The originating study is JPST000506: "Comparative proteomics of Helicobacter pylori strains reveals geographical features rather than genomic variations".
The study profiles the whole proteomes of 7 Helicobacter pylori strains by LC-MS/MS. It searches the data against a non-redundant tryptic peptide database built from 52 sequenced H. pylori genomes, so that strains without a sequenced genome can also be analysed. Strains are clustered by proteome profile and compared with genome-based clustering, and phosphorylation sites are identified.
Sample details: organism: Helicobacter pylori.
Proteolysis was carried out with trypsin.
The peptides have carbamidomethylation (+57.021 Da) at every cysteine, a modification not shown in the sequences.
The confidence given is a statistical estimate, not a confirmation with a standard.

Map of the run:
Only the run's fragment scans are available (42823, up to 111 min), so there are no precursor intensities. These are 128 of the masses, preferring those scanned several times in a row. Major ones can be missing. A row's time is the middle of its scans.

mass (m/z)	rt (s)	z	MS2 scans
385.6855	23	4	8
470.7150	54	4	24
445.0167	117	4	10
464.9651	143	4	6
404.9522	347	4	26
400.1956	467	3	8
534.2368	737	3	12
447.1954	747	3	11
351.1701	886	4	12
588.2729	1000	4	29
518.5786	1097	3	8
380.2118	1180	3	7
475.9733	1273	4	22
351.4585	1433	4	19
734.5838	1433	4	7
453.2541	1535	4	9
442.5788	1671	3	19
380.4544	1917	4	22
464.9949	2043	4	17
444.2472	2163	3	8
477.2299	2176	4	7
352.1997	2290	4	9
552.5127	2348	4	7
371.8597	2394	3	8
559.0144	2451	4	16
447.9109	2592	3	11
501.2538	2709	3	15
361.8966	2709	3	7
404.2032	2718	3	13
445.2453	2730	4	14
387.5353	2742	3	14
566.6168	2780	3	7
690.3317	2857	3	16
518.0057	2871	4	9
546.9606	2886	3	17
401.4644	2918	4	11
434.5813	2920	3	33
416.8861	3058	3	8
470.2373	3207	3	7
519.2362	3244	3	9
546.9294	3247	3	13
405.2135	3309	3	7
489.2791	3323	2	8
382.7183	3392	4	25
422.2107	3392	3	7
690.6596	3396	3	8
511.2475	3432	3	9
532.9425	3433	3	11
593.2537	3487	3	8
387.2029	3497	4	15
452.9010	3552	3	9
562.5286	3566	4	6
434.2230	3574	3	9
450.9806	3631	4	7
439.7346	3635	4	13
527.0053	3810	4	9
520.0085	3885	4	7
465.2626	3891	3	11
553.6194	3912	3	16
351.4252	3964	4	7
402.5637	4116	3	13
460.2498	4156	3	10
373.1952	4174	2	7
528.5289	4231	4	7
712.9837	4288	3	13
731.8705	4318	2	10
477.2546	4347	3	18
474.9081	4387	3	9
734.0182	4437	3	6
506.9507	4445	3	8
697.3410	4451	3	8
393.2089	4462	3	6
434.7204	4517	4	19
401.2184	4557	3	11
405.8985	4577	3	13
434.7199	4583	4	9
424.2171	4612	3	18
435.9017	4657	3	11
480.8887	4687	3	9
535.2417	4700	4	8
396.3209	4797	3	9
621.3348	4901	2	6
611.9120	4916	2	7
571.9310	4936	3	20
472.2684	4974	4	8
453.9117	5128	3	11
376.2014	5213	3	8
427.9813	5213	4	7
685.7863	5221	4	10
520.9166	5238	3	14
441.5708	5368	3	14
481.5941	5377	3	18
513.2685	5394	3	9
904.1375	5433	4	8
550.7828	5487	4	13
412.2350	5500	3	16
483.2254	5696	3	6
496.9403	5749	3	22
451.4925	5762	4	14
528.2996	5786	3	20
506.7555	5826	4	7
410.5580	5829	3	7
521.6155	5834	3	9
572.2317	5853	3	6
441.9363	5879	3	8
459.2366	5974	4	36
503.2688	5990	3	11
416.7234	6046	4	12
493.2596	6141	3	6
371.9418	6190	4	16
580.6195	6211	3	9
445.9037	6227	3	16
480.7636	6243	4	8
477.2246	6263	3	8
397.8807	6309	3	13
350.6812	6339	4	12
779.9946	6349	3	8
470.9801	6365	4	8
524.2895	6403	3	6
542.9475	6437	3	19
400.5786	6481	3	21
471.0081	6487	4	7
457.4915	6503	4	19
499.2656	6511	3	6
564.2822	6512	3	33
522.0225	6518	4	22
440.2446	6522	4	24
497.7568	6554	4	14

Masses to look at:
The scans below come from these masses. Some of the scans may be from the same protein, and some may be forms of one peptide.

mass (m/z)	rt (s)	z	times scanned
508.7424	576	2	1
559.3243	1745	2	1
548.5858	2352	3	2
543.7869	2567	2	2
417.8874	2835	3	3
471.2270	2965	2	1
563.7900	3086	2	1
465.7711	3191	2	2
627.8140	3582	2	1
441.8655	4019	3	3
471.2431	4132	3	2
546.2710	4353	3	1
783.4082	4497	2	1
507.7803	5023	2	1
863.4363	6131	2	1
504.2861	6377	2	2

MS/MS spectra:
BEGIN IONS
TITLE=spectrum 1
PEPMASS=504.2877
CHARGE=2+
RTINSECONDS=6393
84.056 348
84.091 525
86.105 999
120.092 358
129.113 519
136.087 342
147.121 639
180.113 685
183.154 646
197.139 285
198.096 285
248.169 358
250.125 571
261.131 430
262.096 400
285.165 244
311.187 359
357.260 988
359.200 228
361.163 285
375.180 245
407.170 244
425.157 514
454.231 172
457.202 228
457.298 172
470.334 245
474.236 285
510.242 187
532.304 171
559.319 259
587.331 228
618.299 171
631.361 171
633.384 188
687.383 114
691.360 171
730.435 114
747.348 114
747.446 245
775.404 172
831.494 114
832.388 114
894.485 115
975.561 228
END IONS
Sequence: IM(+15.99)NYIPIK
P(correct): 0.99
Not ruled out: none in contention
Source protein: Protein translocase subunit SecY (secY, O25879)
Annotated peaks:
- 261.131: b2
- 357.260: y3
- 375.180: b3
- 470.334: y4
- 474.236: b4-CH4SO
- 587.331: b5-CH4SO
- 633.384: y5
- 730.435: y6-NH3
- 747.446: y6
- 894.485: y7

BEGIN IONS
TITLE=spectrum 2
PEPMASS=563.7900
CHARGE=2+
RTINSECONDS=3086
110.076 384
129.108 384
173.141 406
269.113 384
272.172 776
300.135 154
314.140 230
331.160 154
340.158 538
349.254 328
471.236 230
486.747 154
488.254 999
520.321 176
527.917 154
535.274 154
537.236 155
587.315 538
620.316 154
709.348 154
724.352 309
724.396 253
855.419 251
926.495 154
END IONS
Sequence: SIAMHVPSER
P(correct): 0.90
Not ruled out: none in contention
Source protein: Beta-ketoacyl-[acyl-carrier-protein] synthase III (fabH, O24994)
Annotated peaks:
- 314.140: internal PSE
- 471.236: y4-NH3
- 488.254: y4
- 587.315: y5
- 724.352: y6
- 855.419: y7

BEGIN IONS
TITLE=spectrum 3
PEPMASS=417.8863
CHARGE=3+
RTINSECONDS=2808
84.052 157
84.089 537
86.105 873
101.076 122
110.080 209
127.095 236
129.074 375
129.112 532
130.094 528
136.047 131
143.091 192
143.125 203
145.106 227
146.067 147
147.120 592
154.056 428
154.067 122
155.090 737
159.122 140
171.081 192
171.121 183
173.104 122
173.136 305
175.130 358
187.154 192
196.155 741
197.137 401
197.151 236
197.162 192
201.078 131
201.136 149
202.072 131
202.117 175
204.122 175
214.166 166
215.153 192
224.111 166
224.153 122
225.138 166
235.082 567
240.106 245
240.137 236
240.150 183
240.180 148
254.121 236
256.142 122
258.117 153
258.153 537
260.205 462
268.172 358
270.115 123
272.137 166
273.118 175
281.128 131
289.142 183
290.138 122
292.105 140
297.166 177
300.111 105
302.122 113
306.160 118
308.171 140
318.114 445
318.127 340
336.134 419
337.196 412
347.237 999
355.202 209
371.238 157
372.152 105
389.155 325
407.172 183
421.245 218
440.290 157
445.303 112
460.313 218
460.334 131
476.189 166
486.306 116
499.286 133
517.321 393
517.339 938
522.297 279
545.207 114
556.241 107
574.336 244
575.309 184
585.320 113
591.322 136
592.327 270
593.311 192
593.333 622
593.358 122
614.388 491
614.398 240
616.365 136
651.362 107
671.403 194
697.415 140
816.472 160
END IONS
Sequence: SM(+15.99)TASSGPGISLK
P(correct): 0.99
Not ruled out: none in contention
Source protein: 2-oxoglutarate synthase subunit alpha (HGK51_02895, A0ABD7CBN9)
Annotated peaks:
- 147.120: y1
- 171.081: b2-CH4SO
- 235.082: b2
- 240.137: internal GIS-H2O
- 258.153: internal GIS
- 260.205: y2
- 268.172: internal PGI
- 318.114: b3-H2O
- 336.134: b3
- 347.237: y3
- 355.202: internal PGIS
- 371.238: internal GISL
- 389.155: b4-H2O
- 407.172: b4
- 460.313: y4
- 476.189: b5-H2O
- 517.339: y5
- 614.388: y6
- 671.403: y7

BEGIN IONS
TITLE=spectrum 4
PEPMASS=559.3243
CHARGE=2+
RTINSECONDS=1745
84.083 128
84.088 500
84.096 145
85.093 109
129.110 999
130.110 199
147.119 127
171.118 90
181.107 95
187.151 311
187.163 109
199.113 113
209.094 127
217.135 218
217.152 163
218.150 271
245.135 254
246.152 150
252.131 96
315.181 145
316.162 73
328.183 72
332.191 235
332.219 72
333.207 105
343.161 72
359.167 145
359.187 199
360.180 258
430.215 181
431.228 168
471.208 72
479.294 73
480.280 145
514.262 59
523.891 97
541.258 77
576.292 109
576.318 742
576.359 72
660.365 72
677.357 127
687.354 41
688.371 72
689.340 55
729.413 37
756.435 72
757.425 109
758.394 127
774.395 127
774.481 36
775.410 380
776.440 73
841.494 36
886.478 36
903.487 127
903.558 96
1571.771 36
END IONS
Sequence: not identified

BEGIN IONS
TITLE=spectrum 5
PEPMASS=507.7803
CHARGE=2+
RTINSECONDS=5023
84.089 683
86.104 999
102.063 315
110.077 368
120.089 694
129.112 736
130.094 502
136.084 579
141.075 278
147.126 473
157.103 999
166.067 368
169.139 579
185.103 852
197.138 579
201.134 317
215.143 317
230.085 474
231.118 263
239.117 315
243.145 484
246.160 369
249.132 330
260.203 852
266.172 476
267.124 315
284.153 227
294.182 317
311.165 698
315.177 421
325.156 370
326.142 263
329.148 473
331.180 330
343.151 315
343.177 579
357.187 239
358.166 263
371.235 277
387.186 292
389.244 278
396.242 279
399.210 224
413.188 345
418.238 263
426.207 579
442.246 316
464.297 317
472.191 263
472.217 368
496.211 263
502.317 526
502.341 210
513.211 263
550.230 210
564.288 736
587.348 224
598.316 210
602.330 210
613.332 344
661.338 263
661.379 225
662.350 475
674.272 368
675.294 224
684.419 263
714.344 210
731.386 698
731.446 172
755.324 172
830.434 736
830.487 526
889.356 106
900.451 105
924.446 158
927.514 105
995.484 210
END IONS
Sequence: SPVNDLEIK
P(correct): 0.99
Not ruled out: none in contention
Source protein: protein adenylyltransferase (B0X56_04660, A0ABD6QX11)
Annotated peaks:
- 157.103: a2
- 243.145: y4-NH3^2
- 260.203: y2
- 284.153: b3
- 357.187: y6-H2O^2
- 371.235: y3-H2O
- 389.244: y3
- 496.211: b5-NH3
- 502.317: y4
- 513.211: b5
- 714.344: y6-NH3
- 731.386: y6
- 830.487: y7
- 927.514: y8

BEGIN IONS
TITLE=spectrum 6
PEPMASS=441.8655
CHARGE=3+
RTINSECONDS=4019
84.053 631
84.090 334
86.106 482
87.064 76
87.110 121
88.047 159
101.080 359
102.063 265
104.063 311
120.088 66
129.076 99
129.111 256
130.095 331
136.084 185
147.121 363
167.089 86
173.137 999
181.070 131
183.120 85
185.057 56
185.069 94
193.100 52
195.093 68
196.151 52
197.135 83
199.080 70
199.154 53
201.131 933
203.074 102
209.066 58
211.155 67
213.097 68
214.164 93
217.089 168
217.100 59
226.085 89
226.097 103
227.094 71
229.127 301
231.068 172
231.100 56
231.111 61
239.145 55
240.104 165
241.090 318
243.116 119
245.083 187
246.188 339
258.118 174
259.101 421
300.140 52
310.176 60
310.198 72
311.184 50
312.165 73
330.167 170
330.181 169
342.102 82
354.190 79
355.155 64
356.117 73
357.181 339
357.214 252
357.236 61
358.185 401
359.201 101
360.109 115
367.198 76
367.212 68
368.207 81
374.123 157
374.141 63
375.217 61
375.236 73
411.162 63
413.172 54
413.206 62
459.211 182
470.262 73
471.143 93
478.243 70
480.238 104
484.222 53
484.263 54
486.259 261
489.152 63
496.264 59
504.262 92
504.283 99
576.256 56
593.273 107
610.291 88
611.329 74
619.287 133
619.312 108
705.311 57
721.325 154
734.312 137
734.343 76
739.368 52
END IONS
Sequence: SLEEMDDEEVK
P(correct): 0.99
Not ruled out: none in contention
Source protein: UPF0174 protein HP_1588 (HP_1588, O26107) (or a close relative)
Annotated peaks:
- 183.120: b2-H2O
- 201.131: b2
- 246.188: y2
- 312.165: b3-H2O
- 330.167: b3
- 357.214: y3-H2O
- 358.185: y3-NH3
- 374.123: internal DEE
- 375.217: y3
- 459.211: b4
- 486.259: y4-H2O
- 489.152: internal DDEE
- 504.262: y4
- 619.287: y5
- 734.312: y6

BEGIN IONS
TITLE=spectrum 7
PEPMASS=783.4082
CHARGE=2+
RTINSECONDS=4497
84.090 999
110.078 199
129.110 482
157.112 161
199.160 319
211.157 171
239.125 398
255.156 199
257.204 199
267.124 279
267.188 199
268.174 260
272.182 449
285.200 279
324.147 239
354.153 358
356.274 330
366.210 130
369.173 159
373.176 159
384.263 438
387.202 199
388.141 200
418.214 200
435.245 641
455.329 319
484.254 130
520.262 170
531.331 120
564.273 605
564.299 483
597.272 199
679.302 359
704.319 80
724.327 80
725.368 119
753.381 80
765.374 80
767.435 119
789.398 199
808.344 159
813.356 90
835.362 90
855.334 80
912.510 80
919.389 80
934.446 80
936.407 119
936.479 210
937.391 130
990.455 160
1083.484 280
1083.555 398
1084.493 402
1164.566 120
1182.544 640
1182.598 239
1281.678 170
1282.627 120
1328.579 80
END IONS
Sequence: KGVVVFKEDEYPR
P(correct): 0.90
Not ruled out: none in contention
Source protein: Acetyl-CoA C-acetyltransferase (F7218_07425, A0A7K1P1U1)
Annotated peaks:
- 157.112: y1-H2O
- 255.156: y2-NH3
- 257.204: a3
- 267.188: b3-H2O
- 268.174: b3-NH3
- 272.182: y2
- 285.200: b3
- 373.176: internal KED
- 384.263: b4
- 418.214: y3-NH3
- 435.245: y3
- 564.273: y4
- 679.302: y5
- 808.344: y6
- 919.389: y7-NH3
- 936.407: y7
- 1083.484: y8
- 1164.566: y9-H2O
- 1182.598: y9
- 1281.678: y10

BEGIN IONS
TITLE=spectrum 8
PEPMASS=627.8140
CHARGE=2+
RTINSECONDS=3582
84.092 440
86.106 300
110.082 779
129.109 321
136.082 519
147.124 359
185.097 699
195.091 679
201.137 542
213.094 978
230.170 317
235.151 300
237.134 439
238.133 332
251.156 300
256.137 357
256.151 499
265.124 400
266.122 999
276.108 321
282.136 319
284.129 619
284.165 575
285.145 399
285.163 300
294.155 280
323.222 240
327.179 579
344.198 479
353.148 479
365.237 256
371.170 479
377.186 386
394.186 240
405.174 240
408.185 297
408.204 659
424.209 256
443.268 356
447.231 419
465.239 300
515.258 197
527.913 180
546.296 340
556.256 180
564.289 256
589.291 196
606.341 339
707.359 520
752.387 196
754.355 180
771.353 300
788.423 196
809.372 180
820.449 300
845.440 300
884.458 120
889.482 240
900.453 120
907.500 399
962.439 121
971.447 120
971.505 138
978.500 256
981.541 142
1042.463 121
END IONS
Sequence: DPASITYVNM(+15.99)K
P(correct): 0.99
Not ruled out: none in contention
Source protein: Bifunctional protein FolD (folD, A0A7K1P0P8)
Annotated peaks:
- 185.097: a2
- 213.094: b2
- 256.137: a3
- 266.122: b3-H2O
- 284.129: b3
- 294.155: y2
- 344.198: y3-CH4SO
- 353.148: b4-H2O
- 371.170: b4
- 377.186: y6-H2O^2
- 408.185: y3
- 443.268: y4-CH4SO
- 465.239: internal SITY
- 606.341: y5-CH4SO
- 754.355: y6-NH3
- 771.353: y6
- 884.458: y7
- 907.500: y8-CH4SO
- 971.505: y8

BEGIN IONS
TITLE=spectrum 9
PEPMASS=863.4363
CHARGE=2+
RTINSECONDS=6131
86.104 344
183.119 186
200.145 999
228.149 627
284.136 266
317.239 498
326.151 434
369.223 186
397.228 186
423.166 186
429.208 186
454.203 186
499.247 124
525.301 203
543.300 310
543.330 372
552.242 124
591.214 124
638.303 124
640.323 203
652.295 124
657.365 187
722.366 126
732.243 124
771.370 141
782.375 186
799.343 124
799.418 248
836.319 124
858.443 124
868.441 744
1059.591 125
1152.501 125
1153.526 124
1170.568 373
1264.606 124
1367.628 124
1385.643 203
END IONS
Sequence: NLISQSTNPNNPEGLK
P(correct): 0.90
Not ruled out: none in contention
Source protein: Putative Outer membrane protein (A0A6F8EKS1)
Annotated peaks:
- 200.145: a2
- 525.301: y5-H2O
- 543.300: y5
- 552.242: internal PNNPE
- 640.323: y6-NH3
- 657.365: y6
- 771.370: y7
- 858.443: b8
- 868.441: y8
- 1153.526: y11-NH3
- 1170.568: y11
- 1367.628: y13-H2O
- 1385.643: y13

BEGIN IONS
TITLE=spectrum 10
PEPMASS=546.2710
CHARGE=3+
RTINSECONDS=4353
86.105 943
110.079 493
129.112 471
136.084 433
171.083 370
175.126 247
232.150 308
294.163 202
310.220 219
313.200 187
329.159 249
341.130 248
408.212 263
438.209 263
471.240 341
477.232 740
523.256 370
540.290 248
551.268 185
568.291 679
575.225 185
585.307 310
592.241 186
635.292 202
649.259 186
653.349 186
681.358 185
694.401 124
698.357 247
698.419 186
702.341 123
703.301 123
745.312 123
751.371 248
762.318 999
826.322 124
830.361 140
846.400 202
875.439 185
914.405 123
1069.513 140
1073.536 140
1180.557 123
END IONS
Sequence: KVENNLISM(+15.99)DMNGR
P(correct): 0.99
Not ruled out: none in contention
Source protein: DUF3972 domain-containing protein (EGM89_06840, A0AB74KKQ4)
Annotated peaks:
- 129.112: imm R
- 175.126: y1
- 329.159: y3-NH3
- 471.240: b4
- 477.232: y4
- 523.256: b9^2
- 568.291: b5-NH3
- 575.225: y5-NH3
- 585.307: b5
- 592.241: y5
- 681.358: b6-NH3
- 698.357: b6
- 703.301: b12^2
- 826.322: y7

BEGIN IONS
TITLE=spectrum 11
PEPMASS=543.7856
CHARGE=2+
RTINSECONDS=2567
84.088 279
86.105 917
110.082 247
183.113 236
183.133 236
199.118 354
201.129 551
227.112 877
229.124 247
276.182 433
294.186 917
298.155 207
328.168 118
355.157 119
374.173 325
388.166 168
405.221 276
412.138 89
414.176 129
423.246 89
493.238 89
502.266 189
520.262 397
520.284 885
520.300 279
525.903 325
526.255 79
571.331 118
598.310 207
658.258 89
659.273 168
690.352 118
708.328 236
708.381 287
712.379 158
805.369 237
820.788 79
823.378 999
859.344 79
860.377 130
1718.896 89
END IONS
Sequence: no peptide assigned

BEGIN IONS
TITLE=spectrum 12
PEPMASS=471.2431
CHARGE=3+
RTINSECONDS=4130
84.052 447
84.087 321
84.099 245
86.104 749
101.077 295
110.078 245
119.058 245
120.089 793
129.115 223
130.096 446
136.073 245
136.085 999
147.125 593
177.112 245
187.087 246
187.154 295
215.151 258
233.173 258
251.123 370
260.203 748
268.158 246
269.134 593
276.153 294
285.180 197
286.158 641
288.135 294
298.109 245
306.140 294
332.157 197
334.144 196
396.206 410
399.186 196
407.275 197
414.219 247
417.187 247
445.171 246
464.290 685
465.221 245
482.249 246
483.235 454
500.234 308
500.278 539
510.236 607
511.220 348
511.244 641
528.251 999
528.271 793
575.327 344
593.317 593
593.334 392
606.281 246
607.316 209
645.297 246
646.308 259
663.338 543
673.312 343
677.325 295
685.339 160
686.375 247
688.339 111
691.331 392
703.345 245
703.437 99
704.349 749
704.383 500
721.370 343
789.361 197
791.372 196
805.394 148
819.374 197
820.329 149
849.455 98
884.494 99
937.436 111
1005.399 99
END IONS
Sequence: ERQNYQEGFLK
P(correct): 0.99
Not ruled out: none in contention
Source protein: Uncharacterized protein (C2842_00795, A0AAC8SAH8)
Annotated peaks:
- 129.115: imm R
- 136.073: imm Y
- 260.203: y2
- 269.134: b2-NH3
- 286.158: b2
- 334.144: internal EGF
- 396.206: b3-H2O
- 407.275: y3
- 414.219: b3
- 464.290: y4
- 465.221: p-H2O^3
- 510.236: b4-H2O
- 511.220: b4-NH3
- 528.251: b4
- 575.327: y5-H2O
- 593.334: y5
- 673.312: b5-H2O
- 691.331: b5
- 704.349: y6-NH3
- 721.370: y6
- 819.374: b6
- 884.494: y7
- 1005.399: b8

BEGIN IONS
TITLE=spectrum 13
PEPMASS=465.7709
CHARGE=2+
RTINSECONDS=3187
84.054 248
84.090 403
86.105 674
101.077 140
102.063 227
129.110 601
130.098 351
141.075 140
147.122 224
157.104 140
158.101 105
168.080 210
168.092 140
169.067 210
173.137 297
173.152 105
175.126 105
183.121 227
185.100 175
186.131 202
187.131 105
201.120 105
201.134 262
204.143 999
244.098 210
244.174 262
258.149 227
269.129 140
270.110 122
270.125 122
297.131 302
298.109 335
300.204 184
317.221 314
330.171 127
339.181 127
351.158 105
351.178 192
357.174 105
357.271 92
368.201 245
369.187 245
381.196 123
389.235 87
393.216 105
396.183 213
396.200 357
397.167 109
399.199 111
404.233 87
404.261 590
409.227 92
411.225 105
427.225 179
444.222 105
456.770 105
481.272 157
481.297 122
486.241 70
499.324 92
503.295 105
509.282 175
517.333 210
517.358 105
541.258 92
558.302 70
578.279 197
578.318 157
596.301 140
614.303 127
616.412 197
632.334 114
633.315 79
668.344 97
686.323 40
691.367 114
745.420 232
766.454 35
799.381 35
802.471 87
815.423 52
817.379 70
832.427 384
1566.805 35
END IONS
Sequence: QGEVISIGK
P(correct): 0.99
Not ruled out: none in contention
Source protein: Phosphopentomutase (deoB, A0AAE7P4R6)
Annotated peaks:
- 168.080: b2-H2O
- 169.067: b2-NH3
- 204.143: y2
- 258.149: internal SIG
- 297.131: b3-H2O
- 298.109: b3-NH3
- 300.204: y3-NH3
- 317.221: y3
- 393.216: y8-NH3^2
- 396.183: b4-H2O
- 397.167: b4-NH3
- 404.261: y4
- 456.770: p-H2O^2
- 499.324: y5-H2O
- 509.282: b5-H2O
- 517.333: y5
- 596.301: b6-H2O
- 614.303: b6
- 616.412: y6
- 745.420: y7
- 802.471: y8

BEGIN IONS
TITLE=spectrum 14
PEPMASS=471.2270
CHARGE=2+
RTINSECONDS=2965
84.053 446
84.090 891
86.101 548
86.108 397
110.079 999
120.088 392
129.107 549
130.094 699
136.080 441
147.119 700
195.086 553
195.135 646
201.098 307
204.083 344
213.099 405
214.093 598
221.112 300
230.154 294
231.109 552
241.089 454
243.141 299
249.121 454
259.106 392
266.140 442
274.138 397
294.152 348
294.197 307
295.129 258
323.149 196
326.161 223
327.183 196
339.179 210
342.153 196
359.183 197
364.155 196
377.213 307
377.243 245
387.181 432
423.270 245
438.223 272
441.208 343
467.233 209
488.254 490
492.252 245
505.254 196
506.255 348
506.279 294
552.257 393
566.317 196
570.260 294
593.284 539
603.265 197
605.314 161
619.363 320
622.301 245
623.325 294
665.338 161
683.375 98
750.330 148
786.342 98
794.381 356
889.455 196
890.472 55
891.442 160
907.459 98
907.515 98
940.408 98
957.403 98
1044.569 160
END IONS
Sequence: EEIEFM(+15.99)K
P(correct): 0.90
Not ruled out: none in contention
Source protein: DUF3972 domain-containing protein (EGM89_06840, A0AB74KKQ4)
Annotated peaks:
- 230.154: y2-CH4SO
- 241.089: b2-H2O
- 294.152: y2
- 377.213: y3-CH4SO
- 441.208: y3
- 506.255: y4-CH4SO
- 552.257: y4-H2O
- 570.260: y4
- 665.338: y5-H2O
- 794.381: y6-H2O

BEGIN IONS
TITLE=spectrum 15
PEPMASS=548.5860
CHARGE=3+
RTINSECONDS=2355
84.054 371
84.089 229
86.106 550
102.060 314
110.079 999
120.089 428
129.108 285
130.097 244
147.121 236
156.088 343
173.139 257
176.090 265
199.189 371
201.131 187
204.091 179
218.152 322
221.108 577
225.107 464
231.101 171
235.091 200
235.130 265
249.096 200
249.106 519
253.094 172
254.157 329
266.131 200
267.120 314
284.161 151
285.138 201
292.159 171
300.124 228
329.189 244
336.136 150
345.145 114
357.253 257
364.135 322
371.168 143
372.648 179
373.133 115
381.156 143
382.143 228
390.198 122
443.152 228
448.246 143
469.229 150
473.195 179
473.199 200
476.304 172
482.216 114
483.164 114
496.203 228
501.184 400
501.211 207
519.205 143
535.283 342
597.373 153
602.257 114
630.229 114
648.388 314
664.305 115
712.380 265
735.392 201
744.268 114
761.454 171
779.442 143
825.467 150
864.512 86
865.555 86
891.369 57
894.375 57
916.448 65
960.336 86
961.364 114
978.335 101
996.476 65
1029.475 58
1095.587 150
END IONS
Sequence: EHN(+0.98)HENFSISTEAK
P(correct): 0.95
Not ruled out: none in contention
Source protein: Biopolymer transport protein ExbD (exbD, A0A1Q2QV09)
Annotated peaks:
- 201.131: y2-NH3
- 218.152: y2
- 249.096: b2-H2O
- 267.120: b2
- 329.189: y3-H2O
- 364.135: b3-H2O
- 372.648: b6-H2O^2
- 373.133: b6-NH3^2
- 381.156: internal HEN
- 382.143: b3
- 448.246: y4
- 501.184: b4-H2O
- 519.205: b4
- 535.283: y5
- 630.229: b5-H2O
- 648.388: y6
- 735.392: y7
- 744.268: b6-H2O
- 891.369: b7-H2O
- 996.476: y9

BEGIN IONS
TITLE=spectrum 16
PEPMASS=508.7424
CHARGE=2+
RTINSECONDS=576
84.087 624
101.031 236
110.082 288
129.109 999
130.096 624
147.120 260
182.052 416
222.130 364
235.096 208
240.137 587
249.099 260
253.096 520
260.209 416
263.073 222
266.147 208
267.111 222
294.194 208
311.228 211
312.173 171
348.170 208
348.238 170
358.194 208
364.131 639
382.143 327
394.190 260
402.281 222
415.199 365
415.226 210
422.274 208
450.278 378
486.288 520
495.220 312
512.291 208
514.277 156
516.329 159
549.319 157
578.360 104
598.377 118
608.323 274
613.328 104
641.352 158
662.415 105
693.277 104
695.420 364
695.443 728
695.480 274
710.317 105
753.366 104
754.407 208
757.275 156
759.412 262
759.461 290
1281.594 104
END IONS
Sequence: DM(+15.99)LEHDLK
P(correct): 0.90
Not ruled out: none in contention
Source protein: GDP-mannose 4,6-dehydratase (gmd, A0A7K1NZT1)
Annotated peaks:
- 263.073: b2
- 312.173: y5-H2O^2
- 348.170: a3
- 358.194: y3-NH3
- 512.291: y4
- 693.277: b6-CH4SO
- 754.407: y6
- 757.275: b6

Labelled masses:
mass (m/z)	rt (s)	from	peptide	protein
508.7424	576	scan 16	DM(+15.99)LEHDLK	gmd
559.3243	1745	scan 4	no label	-
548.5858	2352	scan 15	EHN(+0.98)HENFSISTEAK	exbD
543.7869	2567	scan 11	no label	-
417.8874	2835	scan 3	SM(+15.99)TASSGPGISLK	2-oxoglutarate synthase subunit alpha (A0ABD7CBN9)
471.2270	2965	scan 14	EEIEFM(+15.99)K	DUF3972 domain-containing protein (A0AB74KKQ4)
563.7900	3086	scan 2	SIAMHVPSER	fabH
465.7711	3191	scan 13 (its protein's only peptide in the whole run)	QGEVISIGK	deoB (rests on one peptide)
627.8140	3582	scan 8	DPASITYVNM(+15.99)K	folD
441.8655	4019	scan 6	SLEEMDDEEVK	HP_1588 (or a close relative)
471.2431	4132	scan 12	ERQNYQEGFLK	Uncharacterized protein (A0AAC8SAH8)
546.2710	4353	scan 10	KVENNLISM(+15.99)DMNGR	DUF3972 domain-containing protein (A0AB74KKQ4)
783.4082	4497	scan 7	KGVVVFKEDEYPR	Acetyl-CoA C-acetyltransferase (A0A7K1P1U1)
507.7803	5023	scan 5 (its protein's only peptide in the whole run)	SPVNDLEIK	protein adenylyltransferase (A0ABD6QX11) (rests on one peptide)
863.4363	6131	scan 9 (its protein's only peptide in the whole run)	NLISQSTNPNNPEGLK	Putative Outer membrane protein (A0A6F8EKS1) (rests on one peptide)
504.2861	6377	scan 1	IM(+15.99)NYIPIK	secY

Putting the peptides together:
- Scans 10 and 14: 2 peptides of DUF3972 domain-containing protein (EGM89_06840, A0AB74KKQ4). These scans cover residues 89-102 and 171-177 of its 196 residues.